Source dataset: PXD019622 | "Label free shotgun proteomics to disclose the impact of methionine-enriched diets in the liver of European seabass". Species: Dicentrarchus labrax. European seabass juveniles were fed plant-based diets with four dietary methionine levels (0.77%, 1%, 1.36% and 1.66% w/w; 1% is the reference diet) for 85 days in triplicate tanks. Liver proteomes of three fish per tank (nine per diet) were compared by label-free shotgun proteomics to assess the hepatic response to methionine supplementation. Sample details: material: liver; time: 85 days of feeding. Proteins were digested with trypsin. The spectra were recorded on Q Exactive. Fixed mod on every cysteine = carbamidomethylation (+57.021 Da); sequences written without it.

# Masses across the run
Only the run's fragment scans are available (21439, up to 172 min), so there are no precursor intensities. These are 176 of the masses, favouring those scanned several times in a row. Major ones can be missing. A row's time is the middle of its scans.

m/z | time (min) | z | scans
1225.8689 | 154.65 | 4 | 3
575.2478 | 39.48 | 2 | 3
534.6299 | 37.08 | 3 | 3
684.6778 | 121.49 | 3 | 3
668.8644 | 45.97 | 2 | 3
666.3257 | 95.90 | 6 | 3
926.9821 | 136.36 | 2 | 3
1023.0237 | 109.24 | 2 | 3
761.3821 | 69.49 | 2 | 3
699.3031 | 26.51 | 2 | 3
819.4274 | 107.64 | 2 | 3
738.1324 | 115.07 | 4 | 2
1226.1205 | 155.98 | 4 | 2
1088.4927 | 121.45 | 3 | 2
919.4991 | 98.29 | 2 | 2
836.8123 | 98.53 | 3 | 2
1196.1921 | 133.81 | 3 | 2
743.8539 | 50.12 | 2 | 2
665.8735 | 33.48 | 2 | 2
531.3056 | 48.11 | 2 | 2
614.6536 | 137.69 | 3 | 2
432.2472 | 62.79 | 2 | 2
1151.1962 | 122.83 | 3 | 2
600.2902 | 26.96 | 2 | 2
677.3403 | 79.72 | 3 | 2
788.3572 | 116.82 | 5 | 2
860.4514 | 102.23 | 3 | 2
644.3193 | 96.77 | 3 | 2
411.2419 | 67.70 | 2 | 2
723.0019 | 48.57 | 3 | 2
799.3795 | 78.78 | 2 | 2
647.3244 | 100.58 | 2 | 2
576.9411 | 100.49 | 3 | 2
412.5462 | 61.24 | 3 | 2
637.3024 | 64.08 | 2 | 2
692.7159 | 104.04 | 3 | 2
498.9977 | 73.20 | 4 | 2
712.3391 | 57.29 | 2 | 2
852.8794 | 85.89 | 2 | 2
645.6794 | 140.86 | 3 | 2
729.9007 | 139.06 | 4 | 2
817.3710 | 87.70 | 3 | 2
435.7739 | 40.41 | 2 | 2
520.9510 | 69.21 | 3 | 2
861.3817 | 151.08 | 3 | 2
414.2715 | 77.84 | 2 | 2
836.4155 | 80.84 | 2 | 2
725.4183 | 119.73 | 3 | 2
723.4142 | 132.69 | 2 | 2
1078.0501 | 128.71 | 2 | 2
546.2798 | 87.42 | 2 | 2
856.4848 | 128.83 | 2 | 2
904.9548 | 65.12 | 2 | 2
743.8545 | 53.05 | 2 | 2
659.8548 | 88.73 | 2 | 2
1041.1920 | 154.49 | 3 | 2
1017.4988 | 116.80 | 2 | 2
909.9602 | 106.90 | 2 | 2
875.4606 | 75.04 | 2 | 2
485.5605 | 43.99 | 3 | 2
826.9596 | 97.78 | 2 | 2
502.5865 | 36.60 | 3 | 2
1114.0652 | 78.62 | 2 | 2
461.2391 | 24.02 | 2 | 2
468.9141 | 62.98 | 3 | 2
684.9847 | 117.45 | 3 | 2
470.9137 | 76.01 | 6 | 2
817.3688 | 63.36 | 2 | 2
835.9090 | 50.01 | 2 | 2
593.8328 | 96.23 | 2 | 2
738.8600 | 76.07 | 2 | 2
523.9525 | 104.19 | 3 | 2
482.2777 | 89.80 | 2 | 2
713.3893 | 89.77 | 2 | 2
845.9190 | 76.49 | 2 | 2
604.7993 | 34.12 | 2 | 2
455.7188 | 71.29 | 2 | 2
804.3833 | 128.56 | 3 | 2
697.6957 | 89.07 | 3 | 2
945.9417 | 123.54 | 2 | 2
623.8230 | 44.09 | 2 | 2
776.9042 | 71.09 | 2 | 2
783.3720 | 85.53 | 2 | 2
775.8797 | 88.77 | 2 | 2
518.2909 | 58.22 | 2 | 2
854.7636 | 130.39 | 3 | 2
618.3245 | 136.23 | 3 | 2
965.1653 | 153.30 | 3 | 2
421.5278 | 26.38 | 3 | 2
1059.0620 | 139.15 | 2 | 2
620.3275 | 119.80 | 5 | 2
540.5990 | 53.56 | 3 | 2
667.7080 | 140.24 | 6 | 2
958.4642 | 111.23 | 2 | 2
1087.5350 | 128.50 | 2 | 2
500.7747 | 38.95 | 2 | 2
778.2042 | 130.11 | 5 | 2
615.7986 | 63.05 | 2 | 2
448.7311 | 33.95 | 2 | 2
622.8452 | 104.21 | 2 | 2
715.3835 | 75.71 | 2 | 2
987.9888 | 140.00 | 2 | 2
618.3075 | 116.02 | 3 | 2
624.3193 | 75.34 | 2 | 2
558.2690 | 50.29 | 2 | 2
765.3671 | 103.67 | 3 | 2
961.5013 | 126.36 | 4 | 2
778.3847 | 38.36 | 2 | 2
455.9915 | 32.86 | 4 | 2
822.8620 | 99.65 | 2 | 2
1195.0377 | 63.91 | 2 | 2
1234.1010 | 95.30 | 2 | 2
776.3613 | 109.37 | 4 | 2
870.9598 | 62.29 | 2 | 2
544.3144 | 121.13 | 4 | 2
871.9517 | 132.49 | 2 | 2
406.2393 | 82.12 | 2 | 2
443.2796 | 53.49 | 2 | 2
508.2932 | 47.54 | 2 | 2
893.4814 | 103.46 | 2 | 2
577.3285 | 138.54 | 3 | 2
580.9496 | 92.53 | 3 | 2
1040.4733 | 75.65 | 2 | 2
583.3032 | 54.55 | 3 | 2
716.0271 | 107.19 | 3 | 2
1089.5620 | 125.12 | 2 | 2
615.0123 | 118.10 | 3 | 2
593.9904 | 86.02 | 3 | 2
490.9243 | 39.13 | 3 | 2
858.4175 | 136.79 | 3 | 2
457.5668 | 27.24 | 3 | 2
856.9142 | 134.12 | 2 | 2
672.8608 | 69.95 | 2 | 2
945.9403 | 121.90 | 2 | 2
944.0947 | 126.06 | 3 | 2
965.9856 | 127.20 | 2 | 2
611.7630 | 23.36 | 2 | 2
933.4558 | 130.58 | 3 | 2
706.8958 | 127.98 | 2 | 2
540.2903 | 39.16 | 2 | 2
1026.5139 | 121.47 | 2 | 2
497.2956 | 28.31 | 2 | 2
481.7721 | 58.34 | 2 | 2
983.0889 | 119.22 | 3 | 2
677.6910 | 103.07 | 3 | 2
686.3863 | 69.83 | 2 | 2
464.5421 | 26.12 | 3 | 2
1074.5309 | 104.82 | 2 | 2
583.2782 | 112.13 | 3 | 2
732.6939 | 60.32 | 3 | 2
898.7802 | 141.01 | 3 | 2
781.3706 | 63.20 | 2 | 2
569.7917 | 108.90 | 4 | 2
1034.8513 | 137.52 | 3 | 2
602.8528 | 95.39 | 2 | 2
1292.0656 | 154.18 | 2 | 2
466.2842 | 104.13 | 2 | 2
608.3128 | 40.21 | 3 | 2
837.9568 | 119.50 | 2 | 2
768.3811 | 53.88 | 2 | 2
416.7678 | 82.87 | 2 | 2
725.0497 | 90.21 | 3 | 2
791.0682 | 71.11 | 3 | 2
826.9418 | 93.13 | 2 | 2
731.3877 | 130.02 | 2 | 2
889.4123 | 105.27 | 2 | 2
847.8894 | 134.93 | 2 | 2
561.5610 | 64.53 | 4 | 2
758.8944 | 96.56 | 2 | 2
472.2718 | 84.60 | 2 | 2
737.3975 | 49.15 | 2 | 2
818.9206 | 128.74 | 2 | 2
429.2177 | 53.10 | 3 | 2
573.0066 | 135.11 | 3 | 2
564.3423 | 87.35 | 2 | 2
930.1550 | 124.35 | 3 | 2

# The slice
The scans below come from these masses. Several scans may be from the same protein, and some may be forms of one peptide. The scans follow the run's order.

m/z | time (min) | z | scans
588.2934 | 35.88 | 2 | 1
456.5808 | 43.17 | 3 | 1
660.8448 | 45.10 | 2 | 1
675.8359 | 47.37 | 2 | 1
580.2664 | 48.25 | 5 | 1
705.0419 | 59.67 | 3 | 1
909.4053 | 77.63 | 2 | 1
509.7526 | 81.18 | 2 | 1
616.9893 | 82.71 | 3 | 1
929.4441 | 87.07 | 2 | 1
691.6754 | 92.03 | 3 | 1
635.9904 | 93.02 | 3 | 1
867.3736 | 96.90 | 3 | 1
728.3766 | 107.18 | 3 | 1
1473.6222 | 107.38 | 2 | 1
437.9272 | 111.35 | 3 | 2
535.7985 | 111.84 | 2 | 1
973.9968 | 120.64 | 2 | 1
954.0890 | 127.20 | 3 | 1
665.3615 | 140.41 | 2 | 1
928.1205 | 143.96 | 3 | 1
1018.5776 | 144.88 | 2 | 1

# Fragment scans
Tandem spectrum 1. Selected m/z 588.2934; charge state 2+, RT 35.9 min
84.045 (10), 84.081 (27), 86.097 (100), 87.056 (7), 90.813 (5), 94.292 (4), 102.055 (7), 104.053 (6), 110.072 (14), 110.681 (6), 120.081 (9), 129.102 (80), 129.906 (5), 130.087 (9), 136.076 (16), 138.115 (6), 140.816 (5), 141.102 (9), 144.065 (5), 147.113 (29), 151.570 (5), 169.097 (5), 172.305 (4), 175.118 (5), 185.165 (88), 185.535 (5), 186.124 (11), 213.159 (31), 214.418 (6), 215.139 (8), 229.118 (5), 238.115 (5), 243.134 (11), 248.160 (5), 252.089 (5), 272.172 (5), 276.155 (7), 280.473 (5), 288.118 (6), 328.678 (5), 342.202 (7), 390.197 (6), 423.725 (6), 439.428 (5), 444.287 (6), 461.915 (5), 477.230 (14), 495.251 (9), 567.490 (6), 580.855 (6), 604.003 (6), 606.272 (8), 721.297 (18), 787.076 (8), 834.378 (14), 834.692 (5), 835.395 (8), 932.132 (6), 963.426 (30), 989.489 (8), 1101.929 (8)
Assignment: VIELDESNEK
Est. probability: 99%
From: peptidylprolyl isomerase (fkbp5, A0A8P4K164)
Annotated peaks: 84.045 [immonium E-18] | 84.081 [immonium K-17] | 86.097 [immonium L/I] | 87.056 [immonium N] | 102.055 [immonium E] | 129.102 [y1-18] | 130.087 [y1-17] | 147.113 [y1] | 185.165 [a2] | 213.159 [b2] | 215.139 [internal IE-28] | 229.118 [internal LD] | 243.134 [internal IE] | 276.155 [y2] | 342.202 [b3] | 390.197 [y3] | 477.230 [y4] | 606.272 [y5] | 721.297 [y6] | 834.378 [y7] | 963.426 [y8]

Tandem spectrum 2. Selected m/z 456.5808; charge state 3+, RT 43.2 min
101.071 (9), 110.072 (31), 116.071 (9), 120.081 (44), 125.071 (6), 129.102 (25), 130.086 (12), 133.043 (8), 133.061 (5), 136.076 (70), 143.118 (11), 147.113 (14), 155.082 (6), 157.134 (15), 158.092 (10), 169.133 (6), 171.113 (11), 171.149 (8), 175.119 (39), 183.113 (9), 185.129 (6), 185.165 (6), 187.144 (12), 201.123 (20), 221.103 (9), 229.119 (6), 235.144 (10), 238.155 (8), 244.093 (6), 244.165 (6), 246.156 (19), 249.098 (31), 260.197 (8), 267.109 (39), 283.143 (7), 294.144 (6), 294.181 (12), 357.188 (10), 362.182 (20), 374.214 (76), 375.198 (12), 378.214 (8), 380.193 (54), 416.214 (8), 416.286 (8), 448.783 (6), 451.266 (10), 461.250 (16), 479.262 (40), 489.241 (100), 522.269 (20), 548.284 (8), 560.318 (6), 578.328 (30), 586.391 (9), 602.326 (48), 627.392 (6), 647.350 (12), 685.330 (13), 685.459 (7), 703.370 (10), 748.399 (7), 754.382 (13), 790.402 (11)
Assignment: EHLVVSTLDQAR
Est. probability: 99%
From: Utrophin (utrn, A0A8C4ESG3)
Annotated peaks: 101.071 [immonium Q] | 110.072 [immonium H] | 158.092 [y1-17] | 175.119 [y1] | 201.123 [internal LD-28] | 229.119 [internal LD] | 244.093 [internal DQ] | 246.156 [y2] | 249.098 [b2-18] | 267.109 [b2] | 357.188 [y3-17] | 362.182 [b3-18] | 374.214 [y3] | 380.193 [b3] | 451.266 [a4] | 461.250 [b4-18] | 479.262 [b4] | 489.241 [y4] | 560.318 [b5-18] | 578.328 [b5] | 602.326 [y5] | 647.350 [b6-18] | 703.370 [y6] | 748.399 [b7-18] | 790.402 [y7]

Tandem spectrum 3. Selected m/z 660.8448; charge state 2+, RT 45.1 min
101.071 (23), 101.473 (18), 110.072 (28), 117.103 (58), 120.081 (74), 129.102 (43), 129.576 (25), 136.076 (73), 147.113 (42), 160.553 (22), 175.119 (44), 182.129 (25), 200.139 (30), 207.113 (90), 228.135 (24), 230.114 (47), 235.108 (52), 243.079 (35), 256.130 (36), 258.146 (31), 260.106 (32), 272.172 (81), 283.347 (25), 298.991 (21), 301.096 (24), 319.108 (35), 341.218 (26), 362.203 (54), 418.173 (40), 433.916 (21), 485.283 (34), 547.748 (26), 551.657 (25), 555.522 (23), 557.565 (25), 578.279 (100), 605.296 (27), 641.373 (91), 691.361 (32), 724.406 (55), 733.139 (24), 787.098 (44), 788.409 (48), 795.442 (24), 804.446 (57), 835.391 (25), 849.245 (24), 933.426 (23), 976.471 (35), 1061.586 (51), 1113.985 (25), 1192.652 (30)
Assignment: VCSAVLISESQK
Est. probability: 99%
From: Zinc finger protein 346 (A0A8P4GIF7)
Annotated peaks: 101.071 [immonium Q] | 129.102 [y1-18] | 147.113 [y1] | 258.146 [y2-17] | 260.106 [b2] | 301.096 [internal CSA-18] | 319.108 [internal CSA] | 362.203 [y3] | 418.173 [b4] | 578.279 [y5] | 691.361 [y6] | 804.446 [y7] | 1061.586 [y10]

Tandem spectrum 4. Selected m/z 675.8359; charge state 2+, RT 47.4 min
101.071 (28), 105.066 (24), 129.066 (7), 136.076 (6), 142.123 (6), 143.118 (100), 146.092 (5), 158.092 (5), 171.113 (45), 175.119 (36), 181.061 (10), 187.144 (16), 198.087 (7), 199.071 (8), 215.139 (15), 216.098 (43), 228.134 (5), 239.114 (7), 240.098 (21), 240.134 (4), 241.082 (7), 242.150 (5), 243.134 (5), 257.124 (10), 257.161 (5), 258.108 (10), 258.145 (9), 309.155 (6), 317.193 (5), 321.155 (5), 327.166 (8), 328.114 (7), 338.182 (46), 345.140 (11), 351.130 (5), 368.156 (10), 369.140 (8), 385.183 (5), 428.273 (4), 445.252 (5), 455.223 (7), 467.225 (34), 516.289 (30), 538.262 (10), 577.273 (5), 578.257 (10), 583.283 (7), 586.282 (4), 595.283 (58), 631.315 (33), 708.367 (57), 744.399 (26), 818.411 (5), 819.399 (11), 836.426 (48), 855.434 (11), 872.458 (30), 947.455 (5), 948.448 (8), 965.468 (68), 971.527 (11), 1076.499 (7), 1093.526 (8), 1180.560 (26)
Assignment: GISQEQLQEYR
Est. probability: 99%
From: Actinin alpha 4 (actn4, A0A8C4H868)
Annotated peaks: 101.071 [immonium Q] | 136.076 [immonium Y] | 143.118 [a2] | 158.092 [y1-17] | 171.113 [b2] | 175.119 [y1] | 198.087 [internal SQ-18] | 216.098 [internal SQ] | 240.098 [internal QE-18] | 240.134 [b3-18] | 242.150 [internal QL] | 258.108 [internal QE] | 258.145 [b3] | 321.155 [y2-17] | 338.182 [y2] | 345.140 [internal SQE] | 467.225 [y3] | 538.262 [y8-18^2+] | 577.273 [y4-18] | 578.257 [y4-17] | 595.283 [y4] | 708.367 [y5] | 818.411 [y6-18] | 819.399 [y6-17] | 836.426 [y6] | 947.455 [y7-18] | 948.448 [y7-17] | 965.468 [y7] | 1076.499 [y8-17] | 1093.526 [y8] | 1180.560 [y9]
Probably co-isolated: ITPTQQQQQVQLDAQAAR [z=3] - 215.139 [b2] | 317.193 [y3] | 445.252 [y4] | 516.289 [y5] | 631.315 [y6] | 744.399 [y7] | 872.458 [y8] | 971.527 [y9]

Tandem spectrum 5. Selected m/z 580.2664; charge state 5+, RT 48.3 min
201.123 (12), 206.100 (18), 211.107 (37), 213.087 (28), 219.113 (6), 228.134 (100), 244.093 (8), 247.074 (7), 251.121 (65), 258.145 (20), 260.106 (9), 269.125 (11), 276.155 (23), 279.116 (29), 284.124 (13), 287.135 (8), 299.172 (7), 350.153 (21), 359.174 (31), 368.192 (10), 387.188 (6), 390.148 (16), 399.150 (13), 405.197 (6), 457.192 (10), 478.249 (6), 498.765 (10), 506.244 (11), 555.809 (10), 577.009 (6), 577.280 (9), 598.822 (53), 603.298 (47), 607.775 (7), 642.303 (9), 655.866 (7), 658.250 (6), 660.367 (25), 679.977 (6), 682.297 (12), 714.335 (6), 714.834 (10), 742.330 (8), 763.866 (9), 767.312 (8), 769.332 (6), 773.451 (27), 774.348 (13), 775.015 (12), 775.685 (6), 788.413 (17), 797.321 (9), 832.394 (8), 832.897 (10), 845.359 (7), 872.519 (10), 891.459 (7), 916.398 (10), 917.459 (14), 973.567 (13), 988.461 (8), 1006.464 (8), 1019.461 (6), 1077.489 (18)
Assignment: VQMFAPDADQMHVVNHCEGKPTEEK
Est. probability: 99%
From: Si:ch211-153b23.5 (A0A8C4EHH5)
Annotated peaks: 211.107 [b2-17] | 213.087 [internal PD] | 219.113 [internal FA] | 228.134 [b2] | 244.093 [internal DQ] | 251.121 [internal MF-28] | 258.145 [y2-18] | 260.106 [internal QM] | 276.155 [y2] | 279.116 [internal MF] | 284.124 [internal APD] | 350.153 [internal MFA] | 359.174 [b3] | 387.188 [y3-18] | 399.150 [internal PDAD] | 405.197 [y3] | 457.192 [internal PTEE] | 478.249 [a4] | 506.244 [b4] | 577.280 [b5] | 603.298 [y5] | 607.775 [y10^2+] | 658.250 [internal PDADQM] | 679.977 [y17^3+] | 714.335 [y12^2+] | 714.834 [y12^2+ 13C] | 763.866 [y13^2+] | 774.348 [y20^3+] | 788.413 [y7] | 832.394 [y14^2+] | 832.897 [y14^2+ 13C] | 917.459 [y8] | 1019.461 [y17^2+] | 1077.489 [y9]

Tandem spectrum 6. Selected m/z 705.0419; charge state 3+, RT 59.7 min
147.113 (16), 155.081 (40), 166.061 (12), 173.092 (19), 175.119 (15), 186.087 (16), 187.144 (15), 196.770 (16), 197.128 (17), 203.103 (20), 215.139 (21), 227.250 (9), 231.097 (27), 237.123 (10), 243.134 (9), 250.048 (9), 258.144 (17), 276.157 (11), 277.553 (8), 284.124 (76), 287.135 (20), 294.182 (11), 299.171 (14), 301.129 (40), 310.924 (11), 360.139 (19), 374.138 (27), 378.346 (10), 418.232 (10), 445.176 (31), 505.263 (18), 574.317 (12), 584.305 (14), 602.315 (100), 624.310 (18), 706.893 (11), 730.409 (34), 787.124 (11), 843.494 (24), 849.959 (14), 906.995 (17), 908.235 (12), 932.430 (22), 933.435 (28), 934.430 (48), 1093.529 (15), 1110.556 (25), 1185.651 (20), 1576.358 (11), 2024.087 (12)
Assignment: ATELGQTLNENVIKPTQEK
Est. probability: 99%
From: ADP-ribosylation factor GTPase-activating protein 1 (arfgap1, A0A8C4DET1)
Annotated peaks: 147.113 [y1] | 155.081 [b2-18] | 173.092 [b2] | 186.087 [internal GQ] | 187.144 [internal TL-28] | 197.128 [internal TL-18] | 203.103 [internal TE-28] | 215.139 [internal TL] | 231.097 [internal TE] | 243.134 [internal EL] | 258.144 [y2-18] | 276.157 [y2] | 284.124 [b3-18] | 287.135 [internal GQT] | 299.171 [internal LGQ] | 505.263 [y4] | 584.305 [y5-18] | 602.315 [y5] | 706.893 [y12^2+] | 730.409 [y6] | 843.494 [y7] | 849.959 [y15^2+] | 1185.651 [y10] | 2024.087 [y18-18]

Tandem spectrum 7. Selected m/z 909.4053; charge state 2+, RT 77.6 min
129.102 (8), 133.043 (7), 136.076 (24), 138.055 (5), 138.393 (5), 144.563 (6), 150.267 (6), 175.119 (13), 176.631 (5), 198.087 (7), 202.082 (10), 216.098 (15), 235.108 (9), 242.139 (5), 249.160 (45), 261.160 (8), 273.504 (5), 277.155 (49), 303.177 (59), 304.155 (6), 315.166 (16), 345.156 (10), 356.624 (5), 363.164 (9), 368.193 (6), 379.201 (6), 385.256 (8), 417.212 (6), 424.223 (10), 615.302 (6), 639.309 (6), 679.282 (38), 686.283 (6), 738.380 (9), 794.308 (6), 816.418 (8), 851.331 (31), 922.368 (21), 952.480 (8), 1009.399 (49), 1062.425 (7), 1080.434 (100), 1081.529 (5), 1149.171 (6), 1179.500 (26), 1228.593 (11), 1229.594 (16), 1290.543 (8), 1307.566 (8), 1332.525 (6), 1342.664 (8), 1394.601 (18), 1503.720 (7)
Assignment: YLFSQVASAGDTCDQR
Est. probability: 90%
From: Utrophin (utrn, A0A8C4ESG3)
Annotated peaks: 133.043 [immonium C(cam)] | 136.076 [immonium Y] | 175.119 [y1] | 198.087 [internal SQ-18] | 216.098 [internal SQ] | 235.108 [internal FS] | 249.160 [a2] | 261.160 [internal LF] | 277.155 [b2] | 303.177 [y2] | 315.166 [internal SQV] | 345.156 [internal FSQ-18] | 363.164 [internal FSQ] | 424.223 [b3] | 639.309 [b5] | 679.282 [y5] | 738.380 [b6] | 794.308 [y6] | 851.331 [y7] | 922.368 [y8] | 1009.399 [y9] | 1062.425 [y10-18] | 1080.434 [y10] | 1179.500 [y11] | 1290.543 [y12-17] | 1307.566 [y12] | 1394.601 [y13]

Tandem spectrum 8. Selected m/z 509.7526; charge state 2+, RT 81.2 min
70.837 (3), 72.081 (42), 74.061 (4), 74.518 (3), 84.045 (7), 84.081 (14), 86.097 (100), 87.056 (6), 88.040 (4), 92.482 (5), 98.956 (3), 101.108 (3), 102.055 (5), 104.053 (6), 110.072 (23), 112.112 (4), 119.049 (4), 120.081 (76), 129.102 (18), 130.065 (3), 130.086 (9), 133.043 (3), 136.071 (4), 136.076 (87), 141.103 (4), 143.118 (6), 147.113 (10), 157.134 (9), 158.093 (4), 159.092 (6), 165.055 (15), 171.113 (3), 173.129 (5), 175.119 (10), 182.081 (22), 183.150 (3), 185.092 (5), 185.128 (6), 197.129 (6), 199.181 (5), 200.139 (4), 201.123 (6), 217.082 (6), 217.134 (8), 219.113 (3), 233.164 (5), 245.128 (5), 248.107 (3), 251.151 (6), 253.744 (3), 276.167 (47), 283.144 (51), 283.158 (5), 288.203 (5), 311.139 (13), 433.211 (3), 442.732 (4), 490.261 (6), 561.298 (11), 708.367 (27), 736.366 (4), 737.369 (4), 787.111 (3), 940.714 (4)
Assignment: YFFAVDTR
Est. probability: 98%
From: Protein YIF1 (yif1a, A0A8C4HS44)
Annotated peaks: 72.081 [immonium V] | 74.061 [immonium T] | 88.040 [immonium D] | 120.081 [immonium F] | 136.076 [immonium Y] | 143.118 [internal AV-28] | 158.093 [y1-17] | 171.113 [internal AV] | 175.119 [y1] | 217.082 [internal DT] | 219.113 [internal FA] | 276.167 [y2] | 283.144 [a2] | 311.139 [b2] | 490.261 [y4] | 561.298 [y5] | 708.367 [y6]

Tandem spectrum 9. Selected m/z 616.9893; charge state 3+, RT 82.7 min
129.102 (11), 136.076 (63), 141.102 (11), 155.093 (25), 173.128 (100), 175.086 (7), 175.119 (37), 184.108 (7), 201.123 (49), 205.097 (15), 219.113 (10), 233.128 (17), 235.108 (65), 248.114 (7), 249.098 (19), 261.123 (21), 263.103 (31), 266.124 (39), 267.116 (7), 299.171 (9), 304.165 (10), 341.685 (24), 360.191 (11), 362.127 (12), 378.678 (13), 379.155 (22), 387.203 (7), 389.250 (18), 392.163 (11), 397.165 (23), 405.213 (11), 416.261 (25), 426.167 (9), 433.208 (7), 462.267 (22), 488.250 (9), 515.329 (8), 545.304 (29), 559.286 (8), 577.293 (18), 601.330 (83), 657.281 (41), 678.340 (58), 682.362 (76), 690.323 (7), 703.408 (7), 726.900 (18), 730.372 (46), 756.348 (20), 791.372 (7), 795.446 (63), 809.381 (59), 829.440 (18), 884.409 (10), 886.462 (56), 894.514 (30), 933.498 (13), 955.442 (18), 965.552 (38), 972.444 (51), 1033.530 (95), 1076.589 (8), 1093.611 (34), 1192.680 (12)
Assignment: unknown

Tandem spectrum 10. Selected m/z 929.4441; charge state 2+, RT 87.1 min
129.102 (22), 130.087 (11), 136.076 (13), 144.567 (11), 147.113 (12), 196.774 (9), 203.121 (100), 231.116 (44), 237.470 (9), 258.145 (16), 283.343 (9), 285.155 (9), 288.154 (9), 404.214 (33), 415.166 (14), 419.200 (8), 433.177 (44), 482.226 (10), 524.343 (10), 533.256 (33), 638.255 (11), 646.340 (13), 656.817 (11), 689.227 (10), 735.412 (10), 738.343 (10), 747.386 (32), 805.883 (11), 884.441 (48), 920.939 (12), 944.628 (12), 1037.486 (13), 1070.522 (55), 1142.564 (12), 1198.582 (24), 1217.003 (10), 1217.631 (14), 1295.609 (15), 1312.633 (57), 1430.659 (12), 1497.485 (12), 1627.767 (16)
Assignment: MVSDINGAWHTLEGAEK
Est. probability: 99%
From: Actinin alpha 4 (actn4, A0A8C4H868)
Annotated peaks: 129.102 [y1-18] | 130.087 [y1-17] | 147.113 [y1] | 203.121 [a2] | 231.116 [b2] | 258.145 [y2-18] | 285.155 [internal ING] | 404.214 [y4] | 415.166 [b4-18] | 433.177 [b4] | 533.256 [y5] | 646.340 [y6] | 656.817 [y12^2+] | 747.386 [y7] | 805.883 [y15-17^2+] | 884.441 [y8] | 1070.522 [y9] | 1198.582 [y11] | 1295.609 [y12-17] | 1312.633 [y12] | 1627.767 [y15]

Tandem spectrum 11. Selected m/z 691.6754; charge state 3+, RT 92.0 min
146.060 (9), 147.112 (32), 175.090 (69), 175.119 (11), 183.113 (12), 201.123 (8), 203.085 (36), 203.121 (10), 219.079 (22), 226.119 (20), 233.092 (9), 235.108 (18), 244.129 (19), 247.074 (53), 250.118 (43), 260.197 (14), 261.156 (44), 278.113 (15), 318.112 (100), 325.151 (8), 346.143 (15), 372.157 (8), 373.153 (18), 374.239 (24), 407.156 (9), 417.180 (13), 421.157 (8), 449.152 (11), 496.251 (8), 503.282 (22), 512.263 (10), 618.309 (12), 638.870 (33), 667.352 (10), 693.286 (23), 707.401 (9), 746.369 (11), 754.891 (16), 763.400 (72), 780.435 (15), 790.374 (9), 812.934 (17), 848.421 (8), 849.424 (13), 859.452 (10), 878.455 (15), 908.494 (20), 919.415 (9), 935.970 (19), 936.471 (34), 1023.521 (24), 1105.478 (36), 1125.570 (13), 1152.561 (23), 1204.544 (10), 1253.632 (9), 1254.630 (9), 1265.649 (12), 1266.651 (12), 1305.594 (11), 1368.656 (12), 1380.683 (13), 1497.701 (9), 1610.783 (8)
Assignment: AMDMVPLRDNALQDELNK
Est. probability: 99%
From: Actinin alpha 4 (actn4, A0A8C4H868)
Annotated peaks: 147.112 [y1] | 175.090 [a2] | 203.085 [b2] | 219.079 [internal MD-28] | 244.129 [y2-17] | 247.074 [internal MD] | 261.156 [y2] | 318.112 [b3] | 346.143 [internal DMV] | 374.239 [y3] | 421.157 [a4] | 449.152 [b4] | 503.282 [y4] | 618.309 [y5] | 667.352 [internal PLRDNA] | 746.369 [y6] | 754.891 [y13-17^2+] | 763.400 [y13^2+] | 812.934 [y14^2+] | 859.452 [y7] | 878.455 [y15^2+] | 935.970 [y16^2+] | 936.471 [y16^2+ 13C]

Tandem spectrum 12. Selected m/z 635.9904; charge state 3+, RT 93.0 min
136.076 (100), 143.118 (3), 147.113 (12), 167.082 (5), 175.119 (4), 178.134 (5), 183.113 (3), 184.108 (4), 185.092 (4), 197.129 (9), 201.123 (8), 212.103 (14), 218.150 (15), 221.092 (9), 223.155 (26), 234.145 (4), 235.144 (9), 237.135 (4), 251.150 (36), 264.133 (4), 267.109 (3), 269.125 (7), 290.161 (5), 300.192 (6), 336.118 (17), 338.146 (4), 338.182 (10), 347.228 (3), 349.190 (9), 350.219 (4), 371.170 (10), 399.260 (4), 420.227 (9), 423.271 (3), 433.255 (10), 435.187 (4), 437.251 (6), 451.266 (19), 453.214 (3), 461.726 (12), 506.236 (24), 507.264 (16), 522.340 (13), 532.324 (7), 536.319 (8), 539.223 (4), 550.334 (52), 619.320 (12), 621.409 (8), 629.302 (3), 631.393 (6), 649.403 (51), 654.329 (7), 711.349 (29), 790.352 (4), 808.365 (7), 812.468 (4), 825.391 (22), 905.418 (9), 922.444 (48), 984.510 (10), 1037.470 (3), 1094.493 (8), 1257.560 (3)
Assignment: HISLVVYGDPNGFSAMAK
Est. probability: 99%
From: Alpha-aminoadipic semialdehyde synthase, mitochondrial (aass, A0A8C4FA07)
Annotated peaks: 136.076 [immonium Y] | 147.113 [y1] | 184.108 [internal PN-28] | 201.123 [y2-17] | 212.103 [internal PN] | 218.150 [y2] | 221.092 [internal YG] | 223.155 [a2] | 251.150 [b2] | 269.125 [internal PNG] | 300.192 [internal SLV] | 336.118 [internal YGD] | 338.182 [b3] | 349.190 [y3] | 399.260 [internal SLVV] | 420.227 [y4] | 423.271 [a4] | 433.255 [b4-18] | 435.187 [internal VYGD] | 451.266 [b4] | 453.214 [y9-17^2+] | 461.726 [y9^2+] | 507.264 [y5] | 522.340 [a5] | 532.324 [b5-18] | 550.334 [b5] | 621.409 [a6] | 631.393 [b6-18] | 649.403 [b6] | 654.329 [y6] | 711.349 [y7] | 808.365 [y8-17] | 812.468 [b7] | 825.391 [y8] | 905.418 [y9-17] | 922.444 [y9] | 984.510 [b9] | 1037.470 [y10] | 1094.493 [y11] | 1257.560 [y12]

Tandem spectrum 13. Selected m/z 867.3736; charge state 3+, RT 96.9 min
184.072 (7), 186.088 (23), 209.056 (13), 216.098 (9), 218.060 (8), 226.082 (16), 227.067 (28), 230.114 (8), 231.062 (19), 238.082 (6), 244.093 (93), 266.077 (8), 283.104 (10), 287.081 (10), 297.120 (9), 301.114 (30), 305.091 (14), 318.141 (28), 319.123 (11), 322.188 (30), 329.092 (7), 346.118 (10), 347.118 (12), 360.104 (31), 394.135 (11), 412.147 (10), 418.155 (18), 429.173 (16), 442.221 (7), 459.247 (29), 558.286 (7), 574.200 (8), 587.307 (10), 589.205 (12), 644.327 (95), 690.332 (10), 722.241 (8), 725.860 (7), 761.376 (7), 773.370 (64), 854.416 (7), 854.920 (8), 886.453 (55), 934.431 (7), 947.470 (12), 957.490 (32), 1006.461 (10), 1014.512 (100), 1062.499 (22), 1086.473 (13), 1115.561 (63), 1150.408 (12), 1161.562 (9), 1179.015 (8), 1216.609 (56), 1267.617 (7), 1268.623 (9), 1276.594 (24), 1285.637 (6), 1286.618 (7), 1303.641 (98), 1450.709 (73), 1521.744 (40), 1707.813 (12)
Assignment: DQGQCGSCWAFSTTGALEGQHFR
Est. probability: 99%
From: Cathepsin La (A0A8C4NVS4)
Annotated peaks: 186.088 [internal QG] | 216.098 [a2] | 218.060 [internal CG] | 226.082 [b2-18] | 227.067 [b2-17] | 230.114 [internal TGA] | 244.093 [b2] | 283.104 [b3-18] | 287.081 [internal CGS-18] | 301.114 [b3] | 305.091 [internal CGS] | 319.123 [internal CW-28] | 322.188 [y2] | 346.118 [internal GQC] | 347.118 [internal CW] | 412.147 [b4-17] | 418.155 [internal CWA] | 429.173 [b4] | 442.221 [y3-17] | 459.247 [y3] | 558.286 [y10^2+] | 587.307 [y4] | 589.205 [b5] | 644.327 [y5] | 725.860 [y13^2+] | 761.376 [y14^2+] | 773.370 [y6] | 854.416 [y15^2+] | 854.920 [y15^2+ 13C] | 886.453 [y7] | 934.431 [y16^2+] | 957.490 [y8] | 1006.461 [y18^2+] | 1014.512 [y9] | 1086.473 [y19^2+] | 1115.561 [y10] | 1150.408 [b10] | 1179.015 [y21^2+] | 1216.609 [y11] | 1285.637 [y12-18] | 1286.618 [y12-17] | 1303.641 [y12] | 1450.709 [y13] | 1521.744 [y14] | 1707.813 [y15]

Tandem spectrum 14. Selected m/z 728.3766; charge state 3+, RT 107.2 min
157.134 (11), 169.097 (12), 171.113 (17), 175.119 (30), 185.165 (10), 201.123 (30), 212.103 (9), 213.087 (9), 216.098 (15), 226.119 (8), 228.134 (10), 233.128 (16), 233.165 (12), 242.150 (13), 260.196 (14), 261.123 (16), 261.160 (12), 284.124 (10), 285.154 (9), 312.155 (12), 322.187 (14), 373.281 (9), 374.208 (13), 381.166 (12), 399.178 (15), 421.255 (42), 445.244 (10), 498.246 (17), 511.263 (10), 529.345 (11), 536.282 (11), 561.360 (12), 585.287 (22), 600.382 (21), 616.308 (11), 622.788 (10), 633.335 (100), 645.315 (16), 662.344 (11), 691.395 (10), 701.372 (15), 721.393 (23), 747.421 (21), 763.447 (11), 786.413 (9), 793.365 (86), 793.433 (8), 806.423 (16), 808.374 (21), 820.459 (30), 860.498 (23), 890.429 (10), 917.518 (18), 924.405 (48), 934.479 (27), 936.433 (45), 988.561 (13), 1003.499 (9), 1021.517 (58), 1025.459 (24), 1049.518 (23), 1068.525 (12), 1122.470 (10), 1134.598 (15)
Assignment: NFHVFYQLLSGASDDTLKK
Est. probability: 98%
From: Unconventional myosin-Ib (myo1b, A0A8C4HEV1)
Annotated peaks: 216.098 [internal SGA] | 381.166 [b3-18] | 399.178 [b3] | 498.246 [b4] | 511.263 [y10^2+] | 616.308 [b10-18^2+] | 645.315 [b5] | 701.372 [y6-18] | 806.423 [y7] | 808.374 [b6] | 934.479 [y9] | 936.433 [b7] | 1003.499 [y10-18] | 1021.517 [y10] | 1049.518 [b8] | 1134.598 [y11]

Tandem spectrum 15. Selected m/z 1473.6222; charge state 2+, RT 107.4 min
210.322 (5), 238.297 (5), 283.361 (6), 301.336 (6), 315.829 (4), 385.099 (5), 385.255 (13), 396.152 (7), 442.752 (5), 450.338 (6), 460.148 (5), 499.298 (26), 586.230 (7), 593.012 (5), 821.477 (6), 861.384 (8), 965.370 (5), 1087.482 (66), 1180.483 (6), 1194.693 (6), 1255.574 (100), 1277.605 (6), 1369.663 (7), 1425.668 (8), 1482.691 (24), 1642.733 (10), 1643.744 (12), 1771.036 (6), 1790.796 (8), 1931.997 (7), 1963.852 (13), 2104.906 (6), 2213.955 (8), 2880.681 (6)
Assignment: ADGCTVESYSSFCGGLPAPECSDNPLR
Est. probability: 90%
From: Alpha-aminoadipic semialdehyde synthase, mitochondrial (aass, A0A8C4FA07)
Annotated peaks: 385.255 [y3] | 499.298 [y4] | 586.230 [b6-18] | 861.384 [y7] | 965.370 [b9-18] | 1087.482 [y9] | 1255.574 [y11] | 1425.668 [y13] | 1482.691 [y14] | 1642.733 [y15] | 1643.744 [y15 13C] | 1963.852 [y18] | 2213.955 [y20]

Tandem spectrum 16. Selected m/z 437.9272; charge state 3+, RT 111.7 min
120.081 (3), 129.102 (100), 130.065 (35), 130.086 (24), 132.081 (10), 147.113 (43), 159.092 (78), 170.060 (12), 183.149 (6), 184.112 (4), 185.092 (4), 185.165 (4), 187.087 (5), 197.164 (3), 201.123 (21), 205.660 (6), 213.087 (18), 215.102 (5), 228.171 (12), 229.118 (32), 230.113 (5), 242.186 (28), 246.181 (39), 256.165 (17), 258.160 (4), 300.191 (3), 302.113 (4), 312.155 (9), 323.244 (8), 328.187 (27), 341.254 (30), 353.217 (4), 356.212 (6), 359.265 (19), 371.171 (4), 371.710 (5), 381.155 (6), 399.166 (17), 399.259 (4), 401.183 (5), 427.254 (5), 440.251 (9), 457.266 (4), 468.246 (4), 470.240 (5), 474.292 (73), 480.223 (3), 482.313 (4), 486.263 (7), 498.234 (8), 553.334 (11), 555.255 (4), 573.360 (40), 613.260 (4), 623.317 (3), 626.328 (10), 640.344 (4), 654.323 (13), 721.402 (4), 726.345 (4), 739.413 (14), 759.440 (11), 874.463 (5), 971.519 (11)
Assignment: LKVPDWVDLVK
Est. probability: 99%
From: Small ribosomal subunit protein eS19 (A0A8P4JYT0)
Annotated peaks: 129.102 [y1-18] | 130.086 [y1-17] | 147.113 [y1] | 159.092 [immonium W] | 185.092 [internal PD-28] | 201.123 [internal DL-28] | 213.087 [internal PD] | 215.102 [internal VD] | 228.171 [y2-18] | 229.118 [internal DL] | 242.186 [b2] | 246.181 [y2] | 302.113 [internal DW] | 312.155 [internal VPD] | 323.244 [b3-18] | 328.187 [internal VDL] | 341.254 [b3] | 359.265 [y3] | 371.710 [y6-17^2+] | 399.166 [internal PDW] | 401.183 [internal DWV] | 427.254 [internal VDLV] | 440.251 [internal KVPD] | 457.266 [y4-17] | 474.292 [y4] | 486.263 [y8^2+] | 498.234 [internal VPDW] | 553.334 [b5] | 573.360 [y5] | 613.260 [internal PDWVD] | 721.402 [b6-18] | 726.345 [internal PDWVDL] | 739.413 [b6] | 759.440 [y6] | 874.463 [y7] | 971.519 [y8]

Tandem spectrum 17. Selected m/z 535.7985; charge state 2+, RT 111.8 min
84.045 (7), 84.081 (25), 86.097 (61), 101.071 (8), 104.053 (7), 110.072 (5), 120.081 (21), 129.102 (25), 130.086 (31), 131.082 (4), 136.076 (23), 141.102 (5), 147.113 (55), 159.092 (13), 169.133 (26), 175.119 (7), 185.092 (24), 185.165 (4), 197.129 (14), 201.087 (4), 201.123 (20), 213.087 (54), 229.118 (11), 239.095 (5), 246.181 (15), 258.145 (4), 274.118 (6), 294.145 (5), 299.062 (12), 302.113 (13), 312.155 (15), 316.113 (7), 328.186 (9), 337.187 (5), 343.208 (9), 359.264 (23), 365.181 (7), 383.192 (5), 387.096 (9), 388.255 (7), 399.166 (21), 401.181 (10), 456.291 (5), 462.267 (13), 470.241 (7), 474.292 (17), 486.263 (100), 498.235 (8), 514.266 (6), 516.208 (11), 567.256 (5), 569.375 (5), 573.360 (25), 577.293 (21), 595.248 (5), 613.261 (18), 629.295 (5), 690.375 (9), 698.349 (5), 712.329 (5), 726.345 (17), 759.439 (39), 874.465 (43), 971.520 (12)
Relative to scan 16, the neutral mass is about 241.18 Da lighter. Shared peaks include scan 16's y2, y3, y4, y5, y6, y7, y8 and y8^2+. Moved by the same mass: that scan's b5 to 312.155 (b3 here), b6 to 498.235 (b4 here).
Assignment: VPDWVDLVK
Est. probability: 99%
From: Small ribosomal subunit protein eS19 (A0A8P4JYT0)
Annotated peaks: 84.081 [immonium K-17] | 86.097 [immonium L/I] | 129.102 [y1-18] | 130.086 [y1-17] | 147.113 [y1] | 159.092 [immonium W] | 169.133 [a2] | 185.092 [internal PD-28] | 197.129 [b2] | 201.123 [internal DL-28] | 213.087 [internal PD] | 229.118 [internal DL] | 246.181 [y2] | 274.118 [internal DW-28] | 294.145 [b3-18] | 302.113 [internal DW] | 312.155 [b3] | 328.186 [internal VDL] | 359.264 [y3] | 399.166 [internal PDW] | 401.181 [internal DWV] | 470.241 [a4] | 474.292 [y4] | 486.263 [y8^2+] | 498.235 [b4] | 514.266 [internal WVDL] | 516.208 [internal DWVD] | 573.360 [y5] | 613.261 [internal PDWVD] | 712.329 [b6] | 726.345 [internal PDWVDL] | 759.439 [y6] | 874.465 [y7] | 971.520 [y8]

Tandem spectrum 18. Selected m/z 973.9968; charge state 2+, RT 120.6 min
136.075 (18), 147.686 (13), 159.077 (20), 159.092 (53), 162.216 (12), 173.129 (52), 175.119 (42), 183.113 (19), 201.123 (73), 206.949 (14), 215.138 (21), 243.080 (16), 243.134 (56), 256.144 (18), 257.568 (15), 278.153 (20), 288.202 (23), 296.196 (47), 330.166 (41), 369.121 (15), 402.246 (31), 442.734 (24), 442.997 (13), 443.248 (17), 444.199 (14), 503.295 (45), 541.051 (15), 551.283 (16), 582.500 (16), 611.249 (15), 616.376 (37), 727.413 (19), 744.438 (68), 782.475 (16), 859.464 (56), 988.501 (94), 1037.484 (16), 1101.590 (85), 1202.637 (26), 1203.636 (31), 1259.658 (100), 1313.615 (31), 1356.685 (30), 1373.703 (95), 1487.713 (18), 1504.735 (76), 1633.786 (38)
Assignment: ISIEMNGTLEDQLTNLR
Est. probability: 99%
From: Actinin alpha 4 (actn4, A0A8C4H868)
Annotated peaks: 159.077 [internal GT] | 173.129 [a2] | 175.119 [y1] | 183.113 [b2-18] | 201.123 [b2] | 215.138 [internal TL] | 243.134 [internal IE] | 288.202 [y2] | 296.196 [b3-18] | 330.166 [internal SIE] | 402.246 [y3] | 443.248 [b4] | 503.295 [y4] | 616.376 [y5] | 727.413 [y6-17] | 744.438 [y6] | 859.464 [y7] | 988.501 [y8] | 1101.590 [y9] | 1202.637 [y10] | 1203.636 [y10 13C] | 1259.658 [y11] | 1313.615 [b12-18] | 1356.685 [y12-17] | 1373.703 [y12] | 1487.713 [y13-17] | 1504.735 [y13] | 1633.786 [y14]

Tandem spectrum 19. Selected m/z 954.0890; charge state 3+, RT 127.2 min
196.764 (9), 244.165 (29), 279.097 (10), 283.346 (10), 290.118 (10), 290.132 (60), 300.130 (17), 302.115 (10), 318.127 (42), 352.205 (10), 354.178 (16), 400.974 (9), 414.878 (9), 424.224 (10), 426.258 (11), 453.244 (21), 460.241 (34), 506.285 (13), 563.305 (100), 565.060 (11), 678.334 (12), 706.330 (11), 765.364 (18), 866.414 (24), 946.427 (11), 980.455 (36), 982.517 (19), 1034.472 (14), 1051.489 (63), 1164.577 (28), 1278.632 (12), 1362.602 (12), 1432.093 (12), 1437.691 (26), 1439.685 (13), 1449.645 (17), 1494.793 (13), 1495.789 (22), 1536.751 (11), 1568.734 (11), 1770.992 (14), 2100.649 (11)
Assignment: MWTTNGTQADWMCLLANTSDGPPHR
Est. probability: 90%
From: Zgc:85777 (zgc:85777, A0A8P4FYT5)
Annotated peaks: 290.132 [a2] | 302.115 [internal DW] | 318.127 [b2] | 506.285 [y4] | 563.305 [y5] | 678.334 [y6] | 765.364 [y7] | 866.414 [y8] | 980.455 [y9] | 1034.472 [y10-17] | 1051.489 [y10] | 1164.577 [y11] | 1437.691 [y13] | 1568.734 [y14]

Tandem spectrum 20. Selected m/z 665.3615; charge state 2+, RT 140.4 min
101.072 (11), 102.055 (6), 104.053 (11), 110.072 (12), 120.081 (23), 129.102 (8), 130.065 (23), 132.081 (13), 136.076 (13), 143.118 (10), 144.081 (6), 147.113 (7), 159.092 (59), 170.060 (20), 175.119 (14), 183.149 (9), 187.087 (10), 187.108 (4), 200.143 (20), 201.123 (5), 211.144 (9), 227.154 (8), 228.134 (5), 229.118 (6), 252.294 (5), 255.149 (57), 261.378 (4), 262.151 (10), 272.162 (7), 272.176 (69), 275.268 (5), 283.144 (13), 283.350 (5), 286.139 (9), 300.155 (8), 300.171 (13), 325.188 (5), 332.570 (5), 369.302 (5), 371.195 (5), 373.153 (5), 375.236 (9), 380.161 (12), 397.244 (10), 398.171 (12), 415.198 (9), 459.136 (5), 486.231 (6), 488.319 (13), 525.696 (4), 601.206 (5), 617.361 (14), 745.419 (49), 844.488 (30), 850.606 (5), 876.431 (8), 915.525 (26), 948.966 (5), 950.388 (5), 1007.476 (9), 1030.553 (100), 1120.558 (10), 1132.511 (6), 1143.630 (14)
Assignment: WLDAVQELLSR
Est. probability: 99%
From: Utrophin (utrn, A0A8C4ESG3)
Annotated peaks: 101.072 [immonium Q] | 102.055 [immonium E] | 159.092 [immonium W] | 175.119 [y1] | 201.123 [internal LS] | 228.134 [internal VQ] | 229.118 [internal LD] | 262.151 [y2] | 272.176 [a2] | 286.139 [internal DAV] | 300.155 [internal LDA] | 300.171 [b2] | 371.195 [internal QEL] | 375.236 [y3] | 415.198 [b3] | 486.231 [b4] | 488.319 [y4] | 617.361 [y5] | 745.419 [y6] | 844.488 [y7] | 915.525 [y8] | 1030.553 [y9] | 1143.630 [y10]

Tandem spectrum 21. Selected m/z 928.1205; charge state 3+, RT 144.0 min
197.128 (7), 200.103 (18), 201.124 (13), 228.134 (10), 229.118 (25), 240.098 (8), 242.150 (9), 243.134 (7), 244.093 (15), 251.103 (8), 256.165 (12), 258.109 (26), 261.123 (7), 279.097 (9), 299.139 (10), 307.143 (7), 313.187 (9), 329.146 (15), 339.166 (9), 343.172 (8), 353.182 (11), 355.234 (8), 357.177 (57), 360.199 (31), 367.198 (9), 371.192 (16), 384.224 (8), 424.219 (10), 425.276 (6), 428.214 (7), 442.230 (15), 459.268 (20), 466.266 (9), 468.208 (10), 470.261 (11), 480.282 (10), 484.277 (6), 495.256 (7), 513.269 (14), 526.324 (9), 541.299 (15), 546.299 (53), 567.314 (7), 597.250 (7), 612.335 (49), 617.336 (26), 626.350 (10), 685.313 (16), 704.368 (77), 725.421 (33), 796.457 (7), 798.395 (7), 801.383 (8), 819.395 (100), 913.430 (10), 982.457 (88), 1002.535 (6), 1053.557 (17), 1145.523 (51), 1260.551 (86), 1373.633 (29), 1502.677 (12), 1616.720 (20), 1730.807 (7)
Assignment: VEQIAAIAQELNELDYYDSASVNAR
Est. probability: 99%
From: Actinin alpha 4 (actn4, A0A8C4H868)
Annotated peaks: 200.103 [internal AQ] | 201.124 [a2] | 228.134 [internal LN] | 229.118 [b2] | 240.098 [internal EQ-18] | 242.150 [internal QI] | 243.134 [internal EL] | 244.093 [internal NE] | 251.103 [internal DY-28] | 256.165 [internal IAA] | 258.109 [internal EQ] | 279.097 [internal DY] | 313.187 [internal QIA] | 329.146 [internal AQE] | 339.166 [b3-18] | 343.172 [y3-17] | 353.182 [internal EQI-18] | 357.177 [b3] | 360.199 [y3] | 371.192 [internal EQI] | 384.224 [internal QIAA] | 442.230 [internal EQIA] | 459.268 [y4] | 470.261 [b4] | 541.299 [b5] | 546.299 [y5] | 612.335 [b6] | 617.336 [y6] | 704.368 [y7] | 725.421 [b7] | 796.457 [b8] | 801.383 [y8-18] | 819.395 [y8] | 982.457 [y9] | 1053.557 [b10] | 1145.523 [y10] | 1260.551 [y11] | 1373.633 [y12] | 1502.677 [y13] | 1616.720 [y14]

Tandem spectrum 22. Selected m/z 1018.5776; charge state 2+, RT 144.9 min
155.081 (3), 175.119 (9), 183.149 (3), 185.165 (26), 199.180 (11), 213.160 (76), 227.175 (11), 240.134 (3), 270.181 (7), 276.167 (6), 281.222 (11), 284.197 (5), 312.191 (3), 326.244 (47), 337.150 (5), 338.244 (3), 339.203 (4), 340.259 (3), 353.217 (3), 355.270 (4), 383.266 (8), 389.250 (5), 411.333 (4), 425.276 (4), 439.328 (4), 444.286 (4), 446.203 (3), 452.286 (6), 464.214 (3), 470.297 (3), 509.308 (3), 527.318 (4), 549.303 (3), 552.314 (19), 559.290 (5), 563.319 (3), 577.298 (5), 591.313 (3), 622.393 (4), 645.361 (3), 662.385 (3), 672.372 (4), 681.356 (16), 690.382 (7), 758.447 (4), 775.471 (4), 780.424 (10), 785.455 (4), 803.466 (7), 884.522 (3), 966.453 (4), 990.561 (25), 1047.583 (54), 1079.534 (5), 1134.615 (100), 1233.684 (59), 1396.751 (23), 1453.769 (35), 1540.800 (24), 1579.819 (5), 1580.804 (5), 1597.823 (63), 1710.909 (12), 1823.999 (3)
Assignment: VLLLGSGYVSGPIVEYLTR
Est. probability: 99%
From: Alpha-aminoadipic semialdehyde synthase, mitochondrial (aass, A0A8C4FA07)
Annotated peaks: 155.081 [internal GP] | 175.119 [y1] | 185.165 [a2] | 199.180 [internal LL-28] | 213.160 [b2] | 227.175 [internal LL] | 276.167 [y2] | 284.197 [internal LLG] | 326.244 [b3] | 340.259 [internal LLL] | 389.250 [y3] | 411.333 [a4] | 439.328 [b4] | 552.314 [y4] | 622.393 [b7-18] | 681.356 [y5] | 775.471 [a8] | 780.424 [y6] | 785.455 [b8-18] | 803.466 [b8] | 884.522 [b9-18] | 990.561 [y8] | 1047.583 [y9] | 1134.615 [y10] | 1233.684 [y11] | 1396.751 [y12] | 1453.769 [y13] | 1540.800 [y14] | 1579.819 [y15-18] | 1580.804 [y15-17] | 1597.823 [y15] | 1710.909 [y16] | 1823.999 [y17]

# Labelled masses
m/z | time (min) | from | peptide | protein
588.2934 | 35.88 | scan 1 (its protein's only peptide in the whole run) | VIELDESNEK | fkbp5 (rests on one peptide)
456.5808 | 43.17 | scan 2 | EHLVVSTLDQAR | utrn
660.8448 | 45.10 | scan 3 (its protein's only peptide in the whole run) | VCSAVLISESQK | Zinc finger protein 346 (A0A8P4GIF7) (rests on one peptide)
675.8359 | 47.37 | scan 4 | GISQEQLQEYR | actn4
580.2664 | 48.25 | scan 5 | VQMFAPDADQMHVVNHCEGKPTEEK | Si:ch211-153b23.5 (A0A8C4EHH5)
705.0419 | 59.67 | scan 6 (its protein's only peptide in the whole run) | ATELGQTLNENVIKPTQEK | arfgap1 (rests on one peptide)
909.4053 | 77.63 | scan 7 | YLFSQVASAGDTCDQR | utrn
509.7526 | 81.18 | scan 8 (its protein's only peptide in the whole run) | YFFAVDTR | yif1a (rests on one peptide)
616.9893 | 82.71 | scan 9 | unknown | -
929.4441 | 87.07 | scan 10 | MVSDINGAWHTLEGAEK | actn4
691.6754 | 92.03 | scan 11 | AMDMVPLRDNALQDELNK | actn4
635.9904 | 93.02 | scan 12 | HISLVVYGDPNGFSAMAK | aass
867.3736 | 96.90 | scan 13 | DQGQCGSCWAFSTTGALEGQHFR | Cathepsin La (A0A8C4NVS4)
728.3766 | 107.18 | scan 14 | NFHVFYQLLSGASDDTLKK | myo1b
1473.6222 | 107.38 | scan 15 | ADGCTVESYSSFCGGLPAPECSDNPLR | aass
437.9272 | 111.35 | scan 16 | LKVPDWVDLVK | Small ribosomal subunit protein eS19 (A0A8P4JYT0)
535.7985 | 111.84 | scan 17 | VPDWVDLVK | Small ribosomal subunit protein eS19 (A0A8P4JYT0)
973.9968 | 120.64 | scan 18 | ISIEMNGTLEDQLTNLR | actn4
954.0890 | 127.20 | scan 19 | MWTTNGTQADWMCLLANTSDGPPHR | Zgc:85777 (A0A8P4FYT5)
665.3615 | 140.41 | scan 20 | WLDAVQELLSR | utrn
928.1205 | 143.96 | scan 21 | VEQIAAIAQELNELDYYDSASVNAR | actn4
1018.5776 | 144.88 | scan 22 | VLLLGSGYVSGPIVEYLTR | aass

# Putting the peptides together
- Scans 2, 7 and 20: 3 peptides of Utrophin (utrn, A0A8C4ESG3). These scans cover residues 1007-1017, 2740-2751 and 3101-3116 of its 3546 residues.
- Scans 4, 10, 11, 18 and 21: 5 peptides of Actinin alpha 4 (actn4, A0A8C4H868). These scans cover residues 371-387, 462-486, 618-635, 667-683 and 753-763 of its 903 residues.
- Scans 12, 15 and 22: 3 peptides of Alpha-aminoadipic semialdehyde synthase, mitochondrial (aass, A0A8C4FA07). These scans cover residues 496-514, 635-661 and 869-886 of its 940 residues.
- Scans 16 and 17: 2 peptides of Small ribosomal subunit protein eS19 (A0A8P4JYT0). These scans cover residues 94-104 of its 212 residues.